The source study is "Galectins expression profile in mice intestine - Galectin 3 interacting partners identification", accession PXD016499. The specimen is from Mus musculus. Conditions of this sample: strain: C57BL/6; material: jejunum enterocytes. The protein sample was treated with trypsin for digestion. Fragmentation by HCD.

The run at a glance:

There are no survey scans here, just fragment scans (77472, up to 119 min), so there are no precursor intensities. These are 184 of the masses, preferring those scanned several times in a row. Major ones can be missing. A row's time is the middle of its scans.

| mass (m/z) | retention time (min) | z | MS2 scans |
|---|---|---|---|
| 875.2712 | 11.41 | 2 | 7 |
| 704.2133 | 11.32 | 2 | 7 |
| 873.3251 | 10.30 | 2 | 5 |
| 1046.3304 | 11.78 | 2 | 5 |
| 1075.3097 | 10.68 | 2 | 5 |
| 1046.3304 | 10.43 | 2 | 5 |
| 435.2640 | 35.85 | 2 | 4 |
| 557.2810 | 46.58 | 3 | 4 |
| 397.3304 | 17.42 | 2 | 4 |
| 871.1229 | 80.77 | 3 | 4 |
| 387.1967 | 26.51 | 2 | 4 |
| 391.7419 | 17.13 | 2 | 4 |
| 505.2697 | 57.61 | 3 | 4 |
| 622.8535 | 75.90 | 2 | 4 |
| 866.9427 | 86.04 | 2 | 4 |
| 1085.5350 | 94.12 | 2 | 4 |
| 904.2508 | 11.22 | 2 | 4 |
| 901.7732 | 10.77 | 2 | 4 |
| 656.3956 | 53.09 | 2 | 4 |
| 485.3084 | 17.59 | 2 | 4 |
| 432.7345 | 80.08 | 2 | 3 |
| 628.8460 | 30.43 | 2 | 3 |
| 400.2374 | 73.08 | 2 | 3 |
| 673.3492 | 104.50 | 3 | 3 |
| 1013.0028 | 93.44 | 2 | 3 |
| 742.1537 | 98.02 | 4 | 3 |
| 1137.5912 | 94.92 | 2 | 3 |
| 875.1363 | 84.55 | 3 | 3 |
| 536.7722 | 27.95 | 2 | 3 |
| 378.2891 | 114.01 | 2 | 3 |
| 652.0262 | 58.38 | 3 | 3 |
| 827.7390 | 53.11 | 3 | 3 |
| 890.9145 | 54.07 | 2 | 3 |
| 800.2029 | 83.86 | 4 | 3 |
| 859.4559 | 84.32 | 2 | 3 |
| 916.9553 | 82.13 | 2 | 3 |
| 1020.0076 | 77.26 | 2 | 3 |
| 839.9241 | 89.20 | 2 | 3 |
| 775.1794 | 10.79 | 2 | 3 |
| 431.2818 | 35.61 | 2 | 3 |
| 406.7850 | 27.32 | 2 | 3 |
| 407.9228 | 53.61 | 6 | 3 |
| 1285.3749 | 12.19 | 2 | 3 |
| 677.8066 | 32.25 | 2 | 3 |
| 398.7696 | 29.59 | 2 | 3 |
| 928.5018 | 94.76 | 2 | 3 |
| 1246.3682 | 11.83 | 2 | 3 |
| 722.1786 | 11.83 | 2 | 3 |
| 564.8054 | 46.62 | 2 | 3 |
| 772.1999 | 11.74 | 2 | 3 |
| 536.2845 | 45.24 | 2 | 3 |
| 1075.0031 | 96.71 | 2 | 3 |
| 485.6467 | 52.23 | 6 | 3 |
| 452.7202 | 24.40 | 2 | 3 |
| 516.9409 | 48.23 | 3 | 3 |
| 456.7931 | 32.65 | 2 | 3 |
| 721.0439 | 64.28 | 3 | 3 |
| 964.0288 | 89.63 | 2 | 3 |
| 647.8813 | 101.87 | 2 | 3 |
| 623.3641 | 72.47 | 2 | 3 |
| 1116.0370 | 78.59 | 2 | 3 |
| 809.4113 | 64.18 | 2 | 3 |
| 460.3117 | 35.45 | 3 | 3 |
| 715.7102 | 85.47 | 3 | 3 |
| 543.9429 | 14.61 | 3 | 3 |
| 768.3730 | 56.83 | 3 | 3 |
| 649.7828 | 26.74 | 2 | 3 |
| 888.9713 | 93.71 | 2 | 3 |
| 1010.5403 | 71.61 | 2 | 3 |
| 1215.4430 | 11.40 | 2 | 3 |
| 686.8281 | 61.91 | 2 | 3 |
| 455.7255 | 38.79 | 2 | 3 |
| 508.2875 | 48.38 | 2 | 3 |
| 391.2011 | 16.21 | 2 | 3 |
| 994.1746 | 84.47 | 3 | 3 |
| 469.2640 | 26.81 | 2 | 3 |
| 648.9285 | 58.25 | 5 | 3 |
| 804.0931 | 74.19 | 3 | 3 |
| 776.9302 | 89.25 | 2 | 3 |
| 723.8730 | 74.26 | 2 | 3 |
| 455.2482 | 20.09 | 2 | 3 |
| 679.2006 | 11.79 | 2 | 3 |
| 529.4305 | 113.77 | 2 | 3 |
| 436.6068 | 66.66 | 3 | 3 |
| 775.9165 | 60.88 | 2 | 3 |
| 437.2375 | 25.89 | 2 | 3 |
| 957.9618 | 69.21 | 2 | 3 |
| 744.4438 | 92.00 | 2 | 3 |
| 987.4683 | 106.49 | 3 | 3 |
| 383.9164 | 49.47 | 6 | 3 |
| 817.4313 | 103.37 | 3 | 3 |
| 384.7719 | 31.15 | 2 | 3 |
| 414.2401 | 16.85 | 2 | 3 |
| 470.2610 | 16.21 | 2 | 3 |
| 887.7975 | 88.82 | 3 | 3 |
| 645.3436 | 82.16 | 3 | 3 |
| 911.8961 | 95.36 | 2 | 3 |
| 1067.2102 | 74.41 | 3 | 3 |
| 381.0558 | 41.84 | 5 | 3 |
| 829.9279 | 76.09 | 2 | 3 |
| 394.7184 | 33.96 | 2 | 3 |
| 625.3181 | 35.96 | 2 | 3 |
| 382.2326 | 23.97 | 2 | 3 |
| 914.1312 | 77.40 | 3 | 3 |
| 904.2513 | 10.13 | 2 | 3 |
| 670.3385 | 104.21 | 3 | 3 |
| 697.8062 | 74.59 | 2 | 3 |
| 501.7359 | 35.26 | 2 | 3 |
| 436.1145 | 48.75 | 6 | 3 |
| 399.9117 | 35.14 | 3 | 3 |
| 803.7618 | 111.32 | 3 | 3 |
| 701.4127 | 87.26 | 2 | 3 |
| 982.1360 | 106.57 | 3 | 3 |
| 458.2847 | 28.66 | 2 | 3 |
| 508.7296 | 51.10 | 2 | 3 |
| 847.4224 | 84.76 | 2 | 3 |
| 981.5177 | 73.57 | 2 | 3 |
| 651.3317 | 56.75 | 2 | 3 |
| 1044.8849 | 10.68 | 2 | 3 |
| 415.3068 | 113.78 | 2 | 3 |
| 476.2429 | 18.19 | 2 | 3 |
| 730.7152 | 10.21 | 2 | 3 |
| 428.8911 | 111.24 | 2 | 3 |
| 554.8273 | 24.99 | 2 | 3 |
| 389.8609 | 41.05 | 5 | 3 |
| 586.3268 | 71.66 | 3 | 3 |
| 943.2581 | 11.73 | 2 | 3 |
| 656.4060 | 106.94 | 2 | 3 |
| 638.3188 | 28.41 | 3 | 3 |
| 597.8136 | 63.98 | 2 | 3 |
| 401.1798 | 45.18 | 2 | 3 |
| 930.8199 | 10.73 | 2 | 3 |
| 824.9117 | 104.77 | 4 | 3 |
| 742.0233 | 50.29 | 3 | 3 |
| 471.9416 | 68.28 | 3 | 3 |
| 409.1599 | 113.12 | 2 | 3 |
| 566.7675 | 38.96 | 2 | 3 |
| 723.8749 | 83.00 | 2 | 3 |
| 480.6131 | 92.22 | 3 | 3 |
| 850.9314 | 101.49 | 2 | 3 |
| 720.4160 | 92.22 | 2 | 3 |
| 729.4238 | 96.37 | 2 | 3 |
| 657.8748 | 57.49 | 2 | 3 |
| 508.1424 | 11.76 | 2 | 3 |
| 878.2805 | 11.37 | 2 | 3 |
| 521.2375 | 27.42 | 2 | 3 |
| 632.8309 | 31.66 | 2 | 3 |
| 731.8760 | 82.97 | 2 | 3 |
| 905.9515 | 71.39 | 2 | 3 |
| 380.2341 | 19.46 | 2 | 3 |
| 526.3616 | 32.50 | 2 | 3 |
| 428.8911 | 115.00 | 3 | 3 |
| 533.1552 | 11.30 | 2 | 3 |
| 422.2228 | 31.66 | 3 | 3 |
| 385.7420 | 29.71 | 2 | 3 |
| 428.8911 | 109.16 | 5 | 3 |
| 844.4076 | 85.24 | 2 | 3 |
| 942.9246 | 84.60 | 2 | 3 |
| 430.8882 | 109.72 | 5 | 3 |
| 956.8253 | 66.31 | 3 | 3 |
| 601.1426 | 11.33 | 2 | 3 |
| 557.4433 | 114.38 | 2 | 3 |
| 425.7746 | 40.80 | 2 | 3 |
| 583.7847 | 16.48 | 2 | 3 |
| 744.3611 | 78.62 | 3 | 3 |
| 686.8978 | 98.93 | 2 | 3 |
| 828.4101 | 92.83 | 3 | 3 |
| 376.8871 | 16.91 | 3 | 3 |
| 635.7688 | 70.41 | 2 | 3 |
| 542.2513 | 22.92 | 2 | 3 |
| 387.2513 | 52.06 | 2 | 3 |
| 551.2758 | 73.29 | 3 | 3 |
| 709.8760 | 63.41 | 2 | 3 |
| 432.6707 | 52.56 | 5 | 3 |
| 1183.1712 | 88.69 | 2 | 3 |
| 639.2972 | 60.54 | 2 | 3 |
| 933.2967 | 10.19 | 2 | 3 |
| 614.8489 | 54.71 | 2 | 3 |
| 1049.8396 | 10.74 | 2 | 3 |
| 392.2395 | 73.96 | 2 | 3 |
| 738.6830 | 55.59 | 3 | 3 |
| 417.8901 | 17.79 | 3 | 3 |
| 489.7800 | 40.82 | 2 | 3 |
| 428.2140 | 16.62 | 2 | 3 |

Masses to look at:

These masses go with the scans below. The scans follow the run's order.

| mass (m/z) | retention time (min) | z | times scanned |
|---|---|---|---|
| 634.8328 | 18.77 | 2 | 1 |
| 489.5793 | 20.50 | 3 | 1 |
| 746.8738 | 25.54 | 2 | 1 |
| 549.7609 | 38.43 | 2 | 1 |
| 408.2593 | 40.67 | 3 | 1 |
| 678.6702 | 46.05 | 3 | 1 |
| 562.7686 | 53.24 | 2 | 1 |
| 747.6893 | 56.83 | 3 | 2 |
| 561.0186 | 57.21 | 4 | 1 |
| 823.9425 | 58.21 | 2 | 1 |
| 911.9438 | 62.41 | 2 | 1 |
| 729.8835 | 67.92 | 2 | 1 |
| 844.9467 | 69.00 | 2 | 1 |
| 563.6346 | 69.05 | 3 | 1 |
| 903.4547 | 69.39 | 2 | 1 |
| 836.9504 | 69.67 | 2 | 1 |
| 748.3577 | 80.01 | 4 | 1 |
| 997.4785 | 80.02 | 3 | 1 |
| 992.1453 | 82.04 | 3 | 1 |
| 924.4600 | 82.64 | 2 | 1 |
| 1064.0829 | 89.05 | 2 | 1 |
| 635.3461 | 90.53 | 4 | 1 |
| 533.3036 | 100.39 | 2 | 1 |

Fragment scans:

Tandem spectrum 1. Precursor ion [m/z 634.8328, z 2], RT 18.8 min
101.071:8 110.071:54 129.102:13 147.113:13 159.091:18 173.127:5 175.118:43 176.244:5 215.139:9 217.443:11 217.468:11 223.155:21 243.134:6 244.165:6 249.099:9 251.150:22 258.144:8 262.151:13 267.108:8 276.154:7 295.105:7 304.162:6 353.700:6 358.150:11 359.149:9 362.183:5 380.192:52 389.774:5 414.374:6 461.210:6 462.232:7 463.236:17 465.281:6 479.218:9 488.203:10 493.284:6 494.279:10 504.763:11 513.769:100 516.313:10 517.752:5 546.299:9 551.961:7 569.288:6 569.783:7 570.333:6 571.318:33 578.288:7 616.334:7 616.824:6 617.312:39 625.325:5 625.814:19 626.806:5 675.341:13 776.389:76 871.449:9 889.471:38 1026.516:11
Candidate sequences:
- LEHLTENKER - 0.99
What each peak is:
175.118 → y1
304.162 → y2
546.299 → y4
675.341 → y5
776.389 → y6
889.471 → y7
513.769 → y8++
578.288 → y9++
243.134 → b2
380.192 → b3
362.183 → b6++
504.763 → y8-H2O++
569.288 → y9-H2O++
569.783 → y9-NH3++
215.139 → a2
223.155 → int HL-CO
249.099 → int EH-H2O
251.150 → int HL
258.144 → int KE
267.108 → int EH
110.071 → imm H

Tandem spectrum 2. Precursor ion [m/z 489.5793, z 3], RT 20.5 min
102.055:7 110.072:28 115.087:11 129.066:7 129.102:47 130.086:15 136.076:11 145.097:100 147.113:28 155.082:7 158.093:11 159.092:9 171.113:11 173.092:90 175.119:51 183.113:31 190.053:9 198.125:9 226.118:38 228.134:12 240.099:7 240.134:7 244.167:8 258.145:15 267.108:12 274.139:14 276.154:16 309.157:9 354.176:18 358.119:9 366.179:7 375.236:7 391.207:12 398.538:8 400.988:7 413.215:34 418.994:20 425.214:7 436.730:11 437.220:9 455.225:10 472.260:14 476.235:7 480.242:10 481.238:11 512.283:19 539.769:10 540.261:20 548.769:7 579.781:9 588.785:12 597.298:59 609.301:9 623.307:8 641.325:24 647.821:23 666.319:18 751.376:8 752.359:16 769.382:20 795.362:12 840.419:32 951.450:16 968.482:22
Candidate sequences:
- TATPQQAQEVHEK - 0.99
What each peak is:
147.113 → y1
276.154 → y2
413.215 → y3
512.283 → y4
641.325 → y5
769.382 → y6
840.419 → y7
968.482 → y8
548.769 → y9++
597.298 → y10++
647.821 → y11++
173.092 → b2
274.139 → b3
129.102 → y1-H2O
130.086 → y1-NH3
258.145 → y2-H2O
623.307 → y5-H2O
751.376 → y6-H2O
752.359 → y6-NH3
951.450 → y8-NH3
476.235 → y8-NH3++
539.769 → y9-H2O++
540.261 → y9-NH3++
588.785 → y10-NH3++
155.082 → b2-H2O
481.238 → b5-H2O
609.301 → b6-H2O
145.097 → a2
198.125 → int PQ-CO
226.118 → int PQ
267.108 → int HE
354.176 → int PQQ
366.179 → int EVH
425.214 → int PQQA
455.225 → int TPQQ
102.055 → imm E
110.072 → imm H

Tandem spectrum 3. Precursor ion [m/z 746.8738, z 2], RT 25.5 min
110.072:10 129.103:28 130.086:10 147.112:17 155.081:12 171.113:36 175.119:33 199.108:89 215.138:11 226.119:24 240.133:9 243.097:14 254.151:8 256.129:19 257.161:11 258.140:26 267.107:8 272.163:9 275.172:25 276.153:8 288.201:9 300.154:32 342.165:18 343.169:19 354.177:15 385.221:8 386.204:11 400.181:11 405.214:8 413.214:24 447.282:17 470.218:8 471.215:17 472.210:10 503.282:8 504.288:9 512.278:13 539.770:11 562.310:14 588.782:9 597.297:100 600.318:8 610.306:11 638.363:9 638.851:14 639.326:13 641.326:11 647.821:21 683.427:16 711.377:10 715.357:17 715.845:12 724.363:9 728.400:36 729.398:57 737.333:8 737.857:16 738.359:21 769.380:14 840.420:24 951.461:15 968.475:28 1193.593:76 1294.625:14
Compared with scan 2, this peptide measures about 26.02 Da heavier. The peaks in common include scan 2's y3, y4, y5, y6, y7, y8, y10++ and y11++. Moved by the same mass: that scan's b2 to 199.108, b3 to 300.154.
Candidate sequences:
- (+26)-TATPQQAQEVHEK - 0.85
What each peak is:
147.112 → y1
276.153 → y2
413.214 → y3
512.278 → y4
641.326 → y5
769.380 → y6
840.420 → y7
968.475 → y8
1193.593 → y10
597.297 → y10++
1294.625 → y11
647.821 → y11++
199.108 → b2
300.154 → b3
724.363 → b7
129.103 → y1-H2O
130.086 → y1-NH3
951.461 → y8-NH3
539.770 → y9-H2O++
588.782 → y10-NH3++
171.113 → a2
272.163 → a3
737.857 → precursor-H2O++
738.359 → precursor-NH3++
226.119 → int PQ
267.107 → int HE
354.177 → int PQQ
110.072 → imm H

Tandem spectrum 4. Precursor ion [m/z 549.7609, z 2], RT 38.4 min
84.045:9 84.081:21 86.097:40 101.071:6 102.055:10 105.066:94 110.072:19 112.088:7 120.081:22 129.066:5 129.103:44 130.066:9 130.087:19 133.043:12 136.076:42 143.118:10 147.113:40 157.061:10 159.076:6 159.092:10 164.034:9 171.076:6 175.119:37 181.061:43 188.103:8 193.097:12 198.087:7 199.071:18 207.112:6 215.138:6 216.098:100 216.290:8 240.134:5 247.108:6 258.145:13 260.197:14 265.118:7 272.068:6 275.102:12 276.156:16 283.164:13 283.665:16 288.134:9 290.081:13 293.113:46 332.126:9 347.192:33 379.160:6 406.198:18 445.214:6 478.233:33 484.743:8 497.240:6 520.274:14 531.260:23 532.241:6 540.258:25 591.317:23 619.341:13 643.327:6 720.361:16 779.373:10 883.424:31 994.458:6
Candidate sequences:
- SQYEIMAEK - 0.99
What each peak is:
147.113 → y1
276.156 → y2
347.192 → y3
478.233 → y4
591.317 → y5
720.361 → y6
883.424 → y7
216.098 → b2
379.160 → b3
129.103 → y1-H2O
130.087 → y1-NH3
258.145 → y2-H2O
994.458 → y8-NH3
497.240 → y8-H2O++
198.087 → b2-H2O
199.071 → b2-NH3
188.103 → a2
332.126 → int MAE
406.198 → int YEI
445.214 → int EIMA
84.045 → imm E-H2O
84.081 → imm K-NH3
86.097 → imm L/I
101.071 → imm Q
102.055 → imm E
136.076 → imm Y

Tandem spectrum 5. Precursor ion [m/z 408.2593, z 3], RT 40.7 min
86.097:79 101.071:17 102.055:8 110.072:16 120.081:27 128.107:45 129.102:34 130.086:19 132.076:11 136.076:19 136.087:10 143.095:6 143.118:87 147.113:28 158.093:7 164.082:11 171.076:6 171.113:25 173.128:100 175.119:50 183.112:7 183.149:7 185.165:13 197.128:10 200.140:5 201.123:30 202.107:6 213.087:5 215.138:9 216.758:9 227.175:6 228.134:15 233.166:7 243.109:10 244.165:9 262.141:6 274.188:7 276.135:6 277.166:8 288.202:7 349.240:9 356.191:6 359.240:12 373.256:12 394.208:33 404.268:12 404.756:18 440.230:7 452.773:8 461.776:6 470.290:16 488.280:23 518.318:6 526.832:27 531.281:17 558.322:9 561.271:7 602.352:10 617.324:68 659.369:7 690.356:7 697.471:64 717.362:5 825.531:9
Candidate sequences:
- AVLNQPLKAIR - 0.99
What each peak is:
175.119 → y1
288.202 → y2
359.240 → y3
697.471 → y6
349.240 → y6++
825.531 → y7
470.290 → y8++
526.832 → y9++
171.113 → b2
158.093 → y1-NH3
404.756 → y7-NH3++
461.776 → y8-NH3++
518.318 → y9-NH3++
143.118 → a2
356.191 → int LNQ
86.097 → imm L/I
101.071 → imm Q

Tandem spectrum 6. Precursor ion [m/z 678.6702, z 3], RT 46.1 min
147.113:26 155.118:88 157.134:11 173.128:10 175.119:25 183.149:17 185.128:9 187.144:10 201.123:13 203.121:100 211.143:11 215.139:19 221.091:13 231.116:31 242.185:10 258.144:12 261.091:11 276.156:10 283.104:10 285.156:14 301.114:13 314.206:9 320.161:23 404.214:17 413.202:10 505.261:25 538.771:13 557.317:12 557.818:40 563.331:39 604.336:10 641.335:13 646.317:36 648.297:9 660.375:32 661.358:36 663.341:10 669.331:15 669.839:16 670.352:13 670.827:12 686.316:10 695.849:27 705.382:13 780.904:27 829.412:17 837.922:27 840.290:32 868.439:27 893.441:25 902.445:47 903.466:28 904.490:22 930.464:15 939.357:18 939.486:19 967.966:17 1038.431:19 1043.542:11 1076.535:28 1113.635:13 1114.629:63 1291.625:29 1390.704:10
Candidate sequences:
- VMENGLVSQHAYTVTGAEK - 0.99
What each peak is:
147.113 → y1
276.156 → y2
404.214 → y4
505.261 → y5
705.382 → y7
868.439 → y8
1076.535 → y10
538.771 → y10++
1291.625 → y12
646.317 → y12++
1390.704 → y13
695.849 → y13++
780.904 → y15++
837.922 → y16++
902.445 → y17++
967.966 → y18++
231.116 → b2
258.144 → y2-H2O
829.412 → y16-NH3++
893.441 → y17-H2O++
203.121 → a2
173.128 → int TV-CO
201.123 → int TV
261.091 → int ME
283.104 → int ENG-H2O
285.156 → int NGL
301.114 → int ENG

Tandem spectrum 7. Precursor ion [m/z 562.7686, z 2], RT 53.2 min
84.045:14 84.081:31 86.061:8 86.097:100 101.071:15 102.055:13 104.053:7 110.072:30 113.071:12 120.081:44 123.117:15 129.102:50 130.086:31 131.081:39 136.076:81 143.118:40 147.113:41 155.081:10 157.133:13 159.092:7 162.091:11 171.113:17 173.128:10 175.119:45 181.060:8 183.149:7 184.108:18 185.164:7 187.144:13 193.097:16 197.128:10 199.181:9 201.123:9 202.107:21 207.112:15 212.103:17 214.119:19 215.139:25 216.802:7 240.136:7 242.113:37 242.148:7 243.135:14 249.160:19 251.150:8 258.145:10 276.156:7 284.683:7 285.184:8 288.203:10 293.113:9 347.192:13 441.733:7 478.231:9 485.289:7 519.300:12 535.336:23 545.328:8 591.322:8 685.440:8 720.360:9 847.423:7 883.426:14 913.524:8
Relative to scan 4, the neutral mass is about 26.02 Da heavier. Recurring here: scan 4's y1, y2, y3, y4, y5, y6 and y7. Shifted by that mass: that scan's b2 to 242.113.
Candidate sequences:
- (+26)-SQYEIMAEK - 0.85
What each peak is:
147.113 → y1
276.156 → y2
347.192 → y3
478.231 → y4
591.322 → y5
720.360 → y6
883.426 → y7
242.113 → b2
129.102 → y1-H2O
130.086 → y1-NH3
258.145 → y2-H2O
86.061 → a1
214.119 → a2
84.045 → imm E-H2O
84.081 → imm K-NH3
86.097 → imm L/I
101.071 → imm Q
102.055 → imm E
104.053 → imm M
136.076 → imm Y

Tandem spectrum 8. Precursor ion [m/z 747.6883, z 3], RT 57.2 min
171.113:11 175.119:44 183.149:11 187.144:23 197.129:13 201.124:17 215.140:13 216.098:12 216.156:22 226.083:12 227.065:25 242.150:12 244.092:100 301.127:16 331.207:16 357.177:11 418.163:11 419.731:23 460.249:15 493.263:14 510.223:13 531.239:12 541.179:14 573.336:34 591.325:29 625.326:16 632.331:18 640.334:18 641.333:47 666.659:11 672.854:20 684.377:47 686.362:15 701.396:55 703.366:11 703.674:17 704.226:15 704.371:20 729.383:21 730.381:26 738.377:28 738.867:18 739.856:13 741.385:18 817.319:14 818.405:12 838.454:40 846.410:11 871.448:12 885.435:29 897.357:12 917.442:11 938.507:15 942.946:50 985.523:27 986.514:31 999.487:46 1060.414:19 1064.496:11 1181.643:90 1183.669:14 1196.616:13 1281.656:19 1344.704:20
Candidate sequences:
- DQIDC(cam)QHYPVFHQLEGVR - 0.99
What each peak is:
175.119 → y1
331.207 → y3
460.249 → y4
573.336 → y5
701.396 → y6
838.454 → y7
419.731 → y7++
985.523 → y8
493.263 → y8++
1181.643 → y10
591.325 → y10++
1344.704 → y11
672.854 → y11++
741.385 → y12++
885.435 → y14++
942.946 → y15++
999.487 → y16++
666.659 → y16+++
244.092 → b2
357.177 → b3
897.357 → b7
1060.414 → b8
226.083 → b2-H2O
227.065 → b2-NH3
216.098 → a2
197.129 → int PV
242.150 → int QI
301.127 → int HY
541.179 → int DC(cam)QH

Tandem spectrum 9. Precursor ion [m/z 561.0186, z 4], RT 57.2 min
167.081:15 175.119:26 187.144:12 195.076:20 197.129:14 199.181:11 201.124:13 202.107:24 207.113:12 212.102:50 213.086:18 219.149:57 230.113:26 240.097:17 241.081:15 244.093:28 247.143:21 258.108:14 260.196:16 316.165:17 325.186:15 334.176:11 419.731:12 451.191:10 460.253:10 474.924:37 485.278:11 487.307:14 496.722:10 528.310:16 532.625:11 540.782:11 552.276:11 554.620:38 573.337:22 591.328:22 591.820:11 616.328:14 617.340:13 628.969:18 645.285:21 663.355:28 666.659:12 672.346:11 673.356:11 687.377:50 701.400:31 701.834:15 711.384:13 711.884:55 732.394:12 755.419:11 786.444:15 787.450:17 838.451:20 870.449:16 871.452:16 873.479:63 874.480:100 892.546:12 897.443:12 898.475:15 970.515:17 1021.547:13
The same neutral mass as scan 8, at another charge and at about the same time. Shared peaks include that scan's y1, y4, y5, y6, y7, y7++, y10++ and y16+++.
Candidate sequences:
- DQIDC(cam)QHYPVFHQLEGVR - 0.90
What each peak is:
175.119 → y1
460.253 → y4
573.337 → y5
701.400 → y6
838.451 → y7
419.731 → y7++
591.328 → y10++
628.969 → y15+++
666.659 → y16+++
244.093 → b2
732.394 → y12-H2O++
Likely co-fragmented peptide: VFSVAELQAR, charge 2, m/z 560.31; its peaks: b2 247.143, b3 334.176, y6 687.377, y7 786.444, y8 873.479

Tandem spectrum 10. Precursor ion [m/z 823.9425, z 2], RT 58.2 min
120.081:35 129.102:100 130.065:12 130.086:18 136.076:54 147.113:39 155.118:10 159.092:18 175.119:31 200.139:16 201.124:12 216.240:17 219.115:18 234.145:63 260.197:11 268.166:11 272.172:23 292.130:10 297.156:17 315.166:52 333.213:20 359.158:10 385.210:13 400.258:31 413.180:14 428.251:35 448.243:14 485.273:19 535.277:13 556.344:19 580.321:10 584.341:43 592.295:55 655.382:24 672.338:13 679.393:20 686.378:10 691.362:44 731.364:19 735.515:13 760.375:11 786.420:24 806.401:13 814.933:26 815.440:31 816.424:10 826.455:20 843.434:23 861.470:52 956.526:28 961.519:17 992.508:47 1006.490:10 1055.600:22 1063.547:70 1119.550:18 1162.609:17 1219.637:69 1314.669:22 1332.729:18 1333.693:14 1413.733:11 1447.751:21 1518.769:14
Candidate sequences:
- KADIGVAMGIVGSDVSK - 0.99
What each peak is:
147.113 → y1
234.145 → y2
333.213 → y3
448.243 → y4
535.277 → y5
592.295 → y6
691.362 → y7
861.470 → y9
992.508 → y10
1063.547 → y11
1162.609 → y12
1219.637 → y13
1332.729 → y14
1447.751 → y15
1518.769 → y16
200.139 → b2
315.166 → b3
428.251 → b4
485.273 → b5
584.341 → b6
655.382 → b7
786.420 → b8
843.434 → b9
956.526 → b10
1055.600 → b11
1314.669 → b14
1413.733 → b15
129.102 → y1-H2O
130.086 → y1-NH3
297.156 → b3-H2O
400.258 → a4
556.344 → a6
814.933 → precursor-H2O++
815.440 → precursor-NH3++
359.158 → int VGSD
385.210 → int DIGV

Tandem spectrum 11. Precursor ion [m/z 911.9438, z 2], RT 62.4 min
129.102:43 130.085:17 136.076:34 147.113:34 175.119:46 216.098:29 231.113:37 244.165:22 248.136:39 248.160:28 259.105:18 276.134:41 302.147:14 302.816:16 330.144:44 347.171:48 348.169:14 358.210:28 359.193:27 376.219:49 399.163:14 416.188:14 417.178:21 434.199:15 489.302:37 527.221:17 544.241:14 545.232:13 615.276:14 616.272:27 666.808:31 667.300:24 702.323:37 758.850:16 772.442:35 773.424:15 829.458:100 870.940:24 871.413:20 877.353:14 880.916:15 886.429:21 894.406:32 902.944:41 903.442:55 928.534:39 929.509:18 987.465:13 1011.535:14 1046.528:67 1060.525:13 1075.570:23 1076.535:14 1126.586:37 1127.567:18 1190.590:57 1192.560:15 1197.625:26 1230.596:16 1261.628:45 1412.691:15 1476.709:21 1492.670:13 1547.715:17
Candidate sequences:
- QFASQAN(deam)M(ox)VGPWIQTK - 0.95
What each peak is:
147.113 → y1
248.160 → y2
376.219 → y3
489.302 → y4
772.442 → y6
829.458 → y7
928.534 → y8
1075.570 → y9
1190.590 → y10
1261.628 → y11
1476.709 → y13
276.134 → b2
347.171 → b3
434.199 → b4
129.102 → y1-H2O
130.085 → y1-NH3
358.210 → y3-H2O
359.193 → y3-NH3
1126.586 → y10-CH4SO
1197.625 → y11-CH4SO
259.105 → b2-NH3
330.144 → b3-NH3
416.188 → b4-H2O
417.178 → b4-NH3
544.241 → b5-H2O
545.232 → b5-NH3
616.272 → b6-NH3
877.353 → b8-H2O
248.136 → a2
902.944 → precursor-H2O++
903.442 → precursor-NH3++
216.098 → int SQ

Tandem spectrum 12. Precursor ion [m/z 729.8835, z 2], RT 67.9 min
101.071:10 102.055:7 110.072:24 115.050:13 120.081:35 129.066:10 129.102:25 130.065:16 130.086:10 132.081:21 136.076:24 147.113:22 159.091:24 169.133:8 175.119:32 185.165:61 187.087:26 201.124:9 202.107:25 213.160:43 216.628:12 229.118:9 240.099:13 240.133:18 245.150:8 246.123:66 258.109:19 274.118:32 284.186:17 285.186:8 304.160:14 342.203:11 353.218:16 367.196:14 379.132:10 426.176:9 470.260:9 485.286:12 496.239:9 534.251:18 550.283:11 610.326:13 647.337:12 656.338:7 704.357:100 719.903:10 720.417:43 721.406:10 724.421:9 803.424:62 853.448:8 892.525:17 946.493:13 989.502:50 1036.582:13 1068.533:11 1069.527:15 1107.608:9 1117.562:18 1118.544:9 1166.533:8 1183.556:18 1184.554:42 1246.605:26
Candidate sequences:
- LVEQWVGLTEER - 0.99
What each peak is:
175.119 → y1
304.160 → y2
534.251 → y4
647.337 → y5
704.357 → y6
803.424 → y7
989.502 → y8
1117.562 → y9
1246.605 → y10
213.160 → b2
342.203 → b3
470.260 → b4
656.338 → b5
550.283 → y9-H2O++
185.165 → a2
101.071 → imm Q
102.055 → imm E
159.091 → imm W

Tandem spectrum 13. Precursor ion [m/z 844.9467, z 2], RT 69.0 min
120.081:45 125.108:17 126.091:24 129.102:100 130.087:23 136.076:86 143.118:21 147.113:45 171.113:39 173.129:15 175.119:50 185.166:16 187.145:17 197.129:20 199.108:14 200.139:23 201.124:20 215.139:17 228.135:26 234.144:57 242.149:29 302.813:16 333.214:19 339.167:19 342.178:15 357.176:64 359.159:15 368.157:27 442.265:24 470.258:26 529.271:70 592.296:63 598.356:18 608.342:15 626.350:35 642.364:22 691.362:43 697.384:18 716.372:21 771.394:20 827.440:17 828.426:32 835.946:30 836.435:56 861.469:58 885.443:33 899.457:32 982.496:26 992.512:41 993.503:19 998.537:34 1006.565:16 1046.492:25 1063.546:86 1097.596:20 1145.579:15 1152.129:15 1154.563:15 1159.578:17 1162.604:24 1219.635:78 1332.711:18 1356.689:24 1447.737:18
Compared with scan 10, this peptide measures about 42.01 Da heavier. Shared peaks include that scan's y7, y9, y10, y11, y12, y13, y14 and y15. Moved by the same mass: scan 10's b2 to 242.149, b3 to 357.176, b4 to 470.258, b6 to 626.350, b7 to 697.384.
Candidate sequences:
- (ac)-KADIGVAMGIVGSDVSK - 0.80
What each peak is:
147.113 → y1
234.144 → y2
333.214 → y3
592.296 → y6
691.362 → y7
861.469 → y9
992.512 → y10
1063.546 → y11
1162.604 → y12
1219.635 → y13
1332.711 → y14
1447.737 → y15
171.113 → b1
242.149 → b2
357.176 → b3
470.258 → b4
626.350 → b6
697.384 → b7
828.426 → b8
885.443 → b9
998.537 → b10
1097.596 → b11
1356.689 → b14
129.102 → y1-H2O
130.087 → y1-NH3
1145.579 → y12-NH3
339.167 → b3-H2O
608.342 → b6-H2O
143.118 → a1
442.265 → a4
598.356 → a6
835.946 → precursor-H2O++
836.435 → precursor-NH3++
228.135 → int GVA

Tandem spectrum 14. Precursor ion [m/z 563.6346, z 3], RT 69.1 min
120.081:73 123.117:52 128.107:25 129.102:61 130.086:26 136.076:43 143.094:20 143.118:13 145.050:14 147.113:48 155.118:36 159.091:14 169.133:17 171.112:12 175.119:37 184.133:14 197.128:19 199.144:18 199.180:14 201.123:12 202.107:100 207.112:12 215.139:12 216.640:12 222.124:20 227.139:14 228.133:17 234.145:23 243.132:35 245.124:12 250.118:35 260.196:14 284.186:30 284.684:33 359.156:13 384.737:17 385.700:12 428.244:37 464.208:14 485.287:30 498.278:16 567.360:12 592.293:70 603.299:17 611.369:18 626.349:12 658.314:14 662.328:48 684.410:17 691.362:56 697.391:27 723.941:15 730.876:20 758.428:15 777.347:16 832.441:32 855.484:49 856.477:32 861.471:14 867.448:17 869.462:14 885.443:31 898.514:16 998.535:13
Relative to scan 10, this peptide measures about 42.01 Da heavier. Shared peaks include scan 10's y1, y2, y6, y7 and y9. Shifted by that mass: scan 10's b6 to 626.349, b7 to 697.391, b9 to 885.443, b10 to 998.535.
Candidate sequences:
- (ac)-KADIGVAMGIVGSDVSK - 0.50
What each peak is:
147.113 → y1
234.145 → y2
592.293 → y6
691.362 → y7
861.471 → y9
171.112 → b1
626.349 → b6
697.391 → b7
885.443 → b9
998.535 → b10
129.102 → y1-H2O
130.086 → y1-NH3
867.448 → b9-H2O
143.118 → a1
228.133 → int GVA
359.156 → int VGSD

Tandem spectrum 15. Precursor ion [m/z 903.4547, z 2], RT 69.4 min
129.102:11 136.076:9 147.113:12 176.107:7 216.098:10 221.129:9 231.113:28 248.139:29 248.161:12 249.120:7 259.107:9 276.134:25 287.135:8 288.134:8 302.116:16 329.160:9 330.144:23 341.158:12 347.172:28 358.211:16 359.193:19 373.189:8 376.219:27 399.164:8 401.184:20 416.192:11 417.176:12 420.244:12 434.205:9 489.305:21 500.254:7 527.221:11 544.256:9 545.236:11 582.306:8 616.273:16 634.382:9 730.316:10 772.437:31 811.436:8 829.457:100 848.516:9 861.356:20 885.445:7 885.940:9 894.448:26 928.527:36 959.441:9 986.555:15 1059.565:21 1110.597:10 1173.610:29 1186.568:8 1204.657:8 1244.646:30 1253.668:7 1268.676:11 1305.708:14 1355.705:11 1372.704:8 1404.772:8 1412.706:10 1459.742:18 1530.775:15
Relative to scan 11, this peptide measures about 16.98 Da lighter. The peaks in common include scan 11's b4, y1, y2, y3, y4, y6, y7 and y8. Moved by the same mass: scan 11's y10 to 1173.610, y11 to 1244.646, y13 to 1459.742.
Candidate sequences:
- QFASQANMVGPWIQTK - 0.99
What each peak is:
147.113 → y1
248.161 → y2
376.219 → y3
489.305 → y4
772.437 → y6
829.457 → y7
928.527 → y8
1059.565 → y9
1173.610 → y10
1244.646 → y11
1372.704 → y12
1459.742 → y13
1530.775 → y14
276.134 → b2
347.172 → b3
434.205 → b4
129.102 → y1-H2O
358.211 → y3-H2O
359.193 → y3-NH3
259.107 → b2-NH3
329.160 → b3-H2O
330.144 → b3-NH3
416.192 → b4-H2O
417.176 → b4-NH3
544.256 → b5-H2O
545.236 → b5-NH3
616.273 → b6-NH3
730.316 → b7-NH3
861.356 → b8-NH3
959.441 → b9-H2O
248.139 → a2
894.448 → precursor-H2O++
216.098 → int SQ
287.135 → int ASQ

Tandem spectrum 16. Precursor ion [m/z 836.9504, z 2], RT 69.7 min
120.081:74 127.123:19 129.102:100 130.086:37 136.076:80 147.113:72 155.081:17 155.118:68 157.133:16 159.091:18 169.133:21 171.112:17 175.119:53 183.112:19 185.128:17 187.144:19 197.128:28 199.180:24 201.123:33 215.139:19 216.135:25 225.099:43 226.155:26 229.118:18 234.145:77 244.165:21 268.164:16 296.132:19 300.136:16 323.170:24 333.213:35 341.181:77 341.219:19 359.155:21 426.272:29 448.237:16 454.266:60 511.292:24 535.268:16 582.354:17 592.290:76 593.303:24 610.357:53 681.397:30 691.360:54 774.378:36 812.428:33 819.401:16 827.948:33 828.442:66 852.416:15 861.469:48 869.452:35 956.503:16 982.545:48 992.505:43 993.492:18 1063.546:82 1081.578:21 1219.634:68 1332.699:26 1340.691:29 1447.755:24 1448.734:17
Relative to scan 10, the neutral mass is about 26.02 Da heavier. Recurring here: scan 10's y6, y7, y9, y10, y11, y13, y14 and y15. Shifted by that mass: that scan's b2 to 226.155, b3 to 341.181, b4 to 454.266, b5 to 511.292, b6 to 610.357.
Candidate sequences:
- (+26)-KADIGVAMGIVGSDVSK - 0.85
What each peak is:
147.113 → y1
234.145 → y2
333.213 → y3
448.237 → y4
535.268 → y5
592.290 → y6
691.360 → y7
861.469 → y9
992.505 → y10
1063.546 → y11
1219.634 → y13
1332.699 → y14
1447.755 → y15
155.118 → b1
226.155 → b2
341.181 → b3
454.266 → b4
511.292 → b5
610.357 → b6
681.397 → b7
812.428 → b8
869.452 → b9
982.545 → b10
1340.691 → b14
129.102 → y1-H2O
130.086 → y1-NH3
216.135 → y2-H2O
323.170 → b3-H2O
852.416 → b9-NH3
127.123 → a1
426.272 → a4
827.948 → precursor-H2O++
828.442 → precursor-NH3++
171.112 → int IG
201.123 → int DI-CO
229.118 → int DI
341.219 → int IGVA
359.155 → int VGSD

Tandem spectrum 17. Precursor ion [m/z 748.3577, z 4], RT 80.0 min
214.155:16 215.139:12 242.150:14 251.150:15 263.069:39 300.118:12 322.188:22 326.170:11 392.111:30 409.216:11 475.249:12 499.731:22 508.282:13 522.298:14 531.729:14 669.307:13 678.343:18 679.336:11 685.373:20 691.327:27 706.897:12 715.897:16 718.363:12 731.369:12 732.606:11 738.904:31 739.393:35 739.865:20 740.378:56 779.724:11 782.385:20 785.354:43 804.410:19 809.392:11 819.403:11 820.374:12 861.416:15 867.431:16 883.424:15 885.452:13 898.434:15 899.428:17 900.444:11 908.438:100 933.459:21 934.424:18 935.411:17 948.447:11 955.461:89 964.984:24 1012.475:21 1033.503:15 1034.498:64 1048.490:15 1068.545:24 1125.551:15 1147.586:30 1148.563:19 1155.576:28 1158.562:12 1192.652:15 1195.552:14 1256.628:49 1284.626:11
Candidate sequences:
- M(ox)DEYVASLHLPTFDAHLTELTDEQAK - 0.99
What each peak is:
475.249 → y4
691.327 → y6
804.410 → y7
933.459 → y8
1034.498 → y9
1147.586 → y10
1284.626 → y11
678.343 → y12++
809.392 → y14++
908.438 → y16++
964.984 → y17++
1033.503 → y18++
779.724 → y21+++
948.447 → y25+++
263.069 → b2
392.111 → b3
531.729 → b9++
899.428 → y16-H2O++
322.188 → int AHL
409.216 → int ASLH

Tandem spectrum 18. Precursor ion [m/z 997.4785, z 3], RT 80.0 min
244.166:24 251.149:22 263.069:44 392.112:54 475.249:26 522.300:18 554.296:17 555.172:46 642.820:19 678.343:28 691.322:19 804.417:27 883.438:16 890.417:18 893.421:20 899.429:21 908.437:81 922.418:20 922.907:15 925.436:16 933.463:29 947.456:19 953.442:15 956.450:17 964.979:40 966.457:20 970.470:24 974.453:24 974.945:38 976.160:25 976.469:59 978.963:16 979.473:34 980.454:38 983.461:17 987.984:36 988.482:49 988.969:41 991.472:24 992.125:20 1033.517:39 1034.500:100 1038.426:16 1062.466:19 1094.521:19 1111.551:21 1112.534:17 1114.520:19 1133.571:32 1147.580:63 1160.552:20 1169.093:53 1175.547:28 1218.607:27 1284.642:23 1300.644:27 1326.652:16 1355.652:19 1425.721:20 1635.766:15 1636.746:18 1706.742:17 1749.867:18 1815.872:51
The same neutral mass as scan 17, at another charge and at about the same time. Recurring here: that scan's y8, y9, y10, y11, y12++, y16++, y17++ and y18++.
Candidate sequences:
- M(ox)DEYVASLHLPTFDAHLTELTDEQAK - 0.99
What each peak is:
475.249 → y4
691.322 → y6
804.417 → y7
933.463 → y8
1034.500 → y9
1147.580 → y10
1284.642 → y11
642.820 → y11++
678.343 → y12++
1815.872 → y16
908.437 → y16++
964.979 → y17++
1033.517 → y18++
1133.571 → y20++
1169.093 → y21++
1218.607 → y22++
263.069 → b2
392.112 → b3
555.172 → b4
1062.466 → b9
1175.547 → b10
1635.766 → b14
1706.742 → b15
922.418 → b16++
978.963 → b17++
899.429 → y16-H2O++
1355.652 → b12-H2O
991.472 → precursor-H2O+++
251.149 → int LH
979.473 → b17++ isotope

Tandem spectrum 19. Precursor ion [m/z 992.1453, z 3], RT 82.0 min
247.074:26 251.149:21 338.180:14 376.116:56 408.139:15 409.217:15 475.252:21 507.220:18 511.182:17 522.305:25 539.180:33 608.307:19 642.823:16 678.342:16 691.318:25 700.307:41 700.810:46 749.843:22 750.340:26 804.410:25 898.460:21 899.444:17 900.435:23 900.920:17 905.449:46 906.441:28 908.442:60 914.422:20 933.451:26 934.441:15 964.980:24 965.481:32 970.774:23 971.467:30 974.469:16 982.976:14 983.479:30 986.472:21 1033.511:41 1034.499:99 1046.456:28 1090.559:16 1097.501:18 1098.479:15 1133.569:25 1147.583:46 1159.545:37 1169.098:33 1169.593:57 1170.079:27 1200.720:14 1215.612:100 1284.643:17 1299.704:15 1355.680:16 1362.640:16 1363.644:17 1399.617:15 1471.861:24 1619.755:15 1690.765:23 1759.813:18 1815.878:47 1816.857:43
Compared with scan 17, the neutral mass is about 15.99 Da lighter. Recurring here: that scan's y8, y9, y10, y11, y12++, y16++, y17++ and y18++. Shifted by that mass: that scan's b2 to 247.074, b3 to 376.116.
Candidate sequences:
- MDEYVASLHLPTFDAHLTELTDEQAK - 0.99
What each peak is:
475.252 → y4
691.318 → y6
804.410 → y7
933.451 → y8
1034.499 → y9
1147.583 → y10
1284.643 → y11
642.823 → y11++
1355.680 → y12
678.342 → y12++
1815.878 → y16
908.442 → y16++
964.980 → y17++
1033.511 → y18++
1133.569 → y20++
1169.098 → y21++
247.074 → b2
376.116 → b3
539.180 → b4
1046.456 → b9
1159.545 → b10
1690.765 → b15
914.422 → b16++
899.444 → y16-H2O++
511.182 → a4
986.472 → precursor-NH3+++
251.149 → int LH
338.180 → int SLH
408.139 → int DEY
409.217 → int ASLH
965.481 → y17++ isotope
1169.593 → y21++ isotope

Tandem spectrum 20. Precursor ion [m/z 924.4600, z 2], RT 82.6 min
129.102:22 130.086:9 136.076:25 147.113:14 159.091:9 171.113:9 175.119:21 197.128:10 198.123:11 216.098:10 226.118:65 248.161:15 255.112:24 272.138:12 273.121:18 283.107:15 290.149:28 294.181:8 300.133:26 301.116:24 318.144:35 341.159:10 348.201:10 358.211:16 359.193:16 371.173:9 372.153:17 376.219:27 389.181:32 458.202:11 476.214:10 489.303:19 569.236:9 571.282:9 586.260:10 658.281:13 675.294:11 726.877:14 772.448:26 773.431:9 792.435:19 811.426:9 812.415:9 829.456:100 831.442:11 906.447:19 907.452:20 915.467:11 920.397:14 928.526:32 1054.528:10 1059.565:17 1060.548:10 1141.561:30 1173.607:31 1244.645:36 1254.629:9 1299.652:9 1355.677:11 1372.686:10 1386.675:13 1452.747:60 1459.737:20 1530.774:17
Candidate sequences:
- (ac)-QFASQANMVGPWIQTK - 0.25
What each peak is:
147.113 → y1
248.161 → y2
376.219 → y3
489.303 → y4
829.456 → y7
928.526 → y8
1059.565 → y9
1173.607 → y10
1244.645 → y11
1459.737 → y13
1530.774 → y14
318.144 → b2
389.181 → b3
476.214 → b4
920.397 → b8
129.102 → y1-H2O
130.086 → y1-NH3
358.211 → y3-H2O
359.193 → y3-NH3
1355.677 → y12-NH3
300.133 → b2-H2O
301.116 → b2-NH3
371.173 → b3-H2O
372.153 → b3-NH3
458.202 → b4-H2O
586.260 → b5-H2O
658.281 → b6-NH3
290.149 → a2
216.098 → int SQ
341.159 → int GPW
159.091 → imm W

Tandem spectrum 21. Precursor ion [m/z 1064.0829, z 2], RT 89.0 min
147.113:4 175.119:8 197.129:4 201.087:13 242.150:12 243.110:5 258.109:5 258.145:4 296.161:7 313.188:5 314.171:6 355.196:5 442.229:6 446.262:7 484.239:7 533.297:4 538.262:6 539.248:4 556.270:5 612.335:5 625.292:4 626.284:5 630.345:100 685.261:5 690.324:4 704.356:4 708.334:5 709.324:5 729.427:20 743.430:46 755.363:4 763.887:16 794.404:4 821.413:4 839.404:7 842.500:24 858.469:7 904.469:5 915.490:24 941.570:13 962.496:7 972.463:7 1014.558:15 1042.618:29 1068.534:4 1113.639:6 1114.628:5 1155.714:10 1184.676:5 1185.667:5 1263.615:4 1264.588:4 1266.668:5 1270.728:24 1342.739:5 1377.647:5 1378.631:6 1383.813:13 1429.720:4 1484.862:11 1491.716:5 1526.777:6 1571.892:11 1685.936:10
Candidate sequences:
- EALQNSTLDITVVLPSGLEK - 0.99
What each peak is:
147.113 → y1
446.262 → y4
533.297 → y5
630.345 → y6
743.430 → y7
842.500 → y8
941.570 → y9
1042.618 → y10
1270.728 → y12
1383.813 → y13
1484.862 → y14
1571.892 → y15
1685.936 → y16
201.087 → b2
314.171 → b3
442.229 → b4
556.270 → b5
972.463 → b9
258.145 → y2-H2O
612.335 → y6-H2O
296.161 → b3-H2O
538.262 → b5-H2O
539.248 → b5-NH3
625.292 → b6-H2O
626.284 → b6-NH3
242.150 → int LQ
243.110 → int QN
313.188 → int ALQ
355.196 → int LPSG
484.239 → int PSGLE

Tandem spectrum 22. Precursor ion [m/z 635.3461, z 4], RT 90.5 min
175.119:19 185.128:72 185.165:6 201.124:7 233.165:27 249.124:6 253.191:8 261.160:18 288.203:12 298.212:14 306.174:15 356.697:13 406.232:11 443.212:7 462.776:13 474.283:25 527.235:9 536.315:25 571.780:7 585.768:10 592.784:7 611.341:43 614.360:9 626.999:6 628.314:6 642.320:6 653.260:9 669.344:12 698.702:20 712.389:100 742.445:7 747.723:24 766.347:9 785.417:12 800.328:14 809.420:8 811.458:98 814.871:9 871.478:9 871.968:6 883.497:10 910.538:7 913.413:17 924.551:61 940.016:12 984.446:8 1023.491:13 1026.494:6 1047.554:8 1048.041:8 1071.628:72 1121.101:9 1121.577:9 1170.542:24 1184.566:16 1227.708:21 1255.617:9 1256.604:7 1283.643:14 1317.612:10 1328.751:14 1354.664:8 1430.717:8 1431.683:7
Candidate sequences:
- IAIFGGTHGNELTGVFLVTHWLR - 0.99
What each peak is:
175.119 → y1
288.203 → y2
474.283 → y3
611.341 → y4
306.174 → y4++
712.389 → y5
356.697 → y5++
811.458 → y6
406.232 → y6++
924.551 → y7
462.776 → y7++
1071.628 → y8
536.315 → y8++
1227.708 → y10
614.360 → y10++
1328.751 → y11
871.478 → y15++
940.016 → y16++
626.999 → y16+++
1047.554 → y19++
698.702 → y19+++
1121.101 → y20++
747.723 → y20+++
785.417 → y21+++
185.128 → b2
298.212 → b3
201.124 → int VT
233.165 → int IF-CO
261.160 → int IF

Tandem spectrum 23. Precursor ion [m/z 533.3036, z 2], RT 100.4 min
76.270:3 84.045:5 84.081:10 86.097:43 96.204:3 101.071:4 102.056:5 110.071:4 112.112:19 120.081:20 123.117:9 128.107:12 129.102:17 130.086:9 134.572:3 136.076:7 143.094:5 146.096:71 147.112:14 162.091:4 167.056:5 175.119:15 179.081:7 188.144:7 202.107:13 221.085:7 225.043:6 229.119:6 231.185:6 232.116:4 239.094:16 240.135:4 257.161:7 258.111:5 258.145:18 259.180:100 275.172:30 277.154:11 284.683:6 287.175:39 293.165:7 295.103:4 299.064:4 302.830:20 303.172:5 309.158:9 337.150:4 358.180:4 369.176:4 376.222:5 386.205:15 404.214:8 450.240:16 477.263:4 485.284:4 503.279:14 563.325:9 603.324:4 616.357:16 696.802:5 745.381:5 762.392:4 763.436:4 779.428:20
Candidate sequences:
- (+26)-IFYLVEQK - 0.90
What each peak is:
147.112 → y1
275.172 → y2
404.214 → y3
503.279 → y4
616.357 → y5
779.428 → y6
287.175 → b2
450.240 → b3
563.325 → b4
129.102 → y1-H2O
130.086 → y1-NH3
257.161 → y2-H2O
258.145 → y2-NH3
386.205 → y3-H2O
762.392 → y6-NH3
112.112 → a1
259.180 → a2
229.119 → int VE
277.154 → int YL
376.222 → int YLV
84.045 → imm E-H2O
84.081 → imm K-NH3
86.097 → imm L/I
101.071 → imm Q
102.056 → imm E
120.081 → imm F
136.076 → imm Y

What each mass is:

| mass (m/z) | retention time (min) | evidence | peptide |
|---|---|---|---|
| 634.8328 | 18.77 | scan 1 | LEHLTENKER |
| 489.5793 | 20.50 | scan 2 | TATPQQAQEVHEK |
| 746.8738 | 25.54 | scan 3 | (+26)-TATPQQAQEVHEK |
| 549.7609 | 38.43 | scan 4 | SQYEIMAEK |
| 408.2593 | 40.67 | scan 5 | AVLNQPLKAIR |
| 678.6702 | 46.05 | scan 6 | VMENGLVSQHAYTVTGAEK |
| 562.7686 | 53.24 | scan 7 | (+26)-SQYEIMAEK |
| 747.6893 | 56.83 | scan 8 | DQIDC(cam)QHYPVFHQLEGVR |
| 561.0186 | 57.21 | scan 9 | DQIDC(cam)QHYPVFHQLEGVR |
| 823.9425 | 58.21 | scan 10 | KADIGVAMGIVGSDVSK |
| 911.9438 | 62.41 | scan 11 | QFASQAN(deam)M(ox)VGPWIQTK |
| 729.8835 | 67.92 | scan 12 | LVEQWVGLTEER |
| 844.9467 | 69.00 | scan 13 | (ac)-KADIGVAMGIVGSDVSK (uncertain) |
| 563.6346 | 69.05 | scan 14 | (ac)-KADIGVAMGIVGSDVSK (uncertain) |
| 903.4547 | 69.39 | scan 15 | QFASQANMVGPWIQTK |
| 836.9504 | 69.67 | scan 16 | (+26)-KADIGVAMGIVGSDVSK |
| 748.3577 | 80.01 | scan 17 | M(ox)DEYVASLHLPTFDAHLTELTDEQAK |
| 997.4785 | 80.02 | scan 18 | M(ox)DEYVASLHLPTFDAHLTELTDEQAK |
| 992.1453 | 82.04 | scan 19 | MDEYVASLHLPTFDAHLTELTDEQAK |
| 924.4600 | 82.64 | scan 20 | (ac)-QFASQANMVGPWIQTK (only a guess) |
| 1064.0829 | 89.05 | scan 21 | EALQNSTLDITVVLPSGLEK |
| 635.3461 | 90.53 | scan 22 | IAIFGGTHGNELTGVFLVTHWLR |
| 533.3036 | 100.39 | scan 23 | (+26)-IFYLVEQK |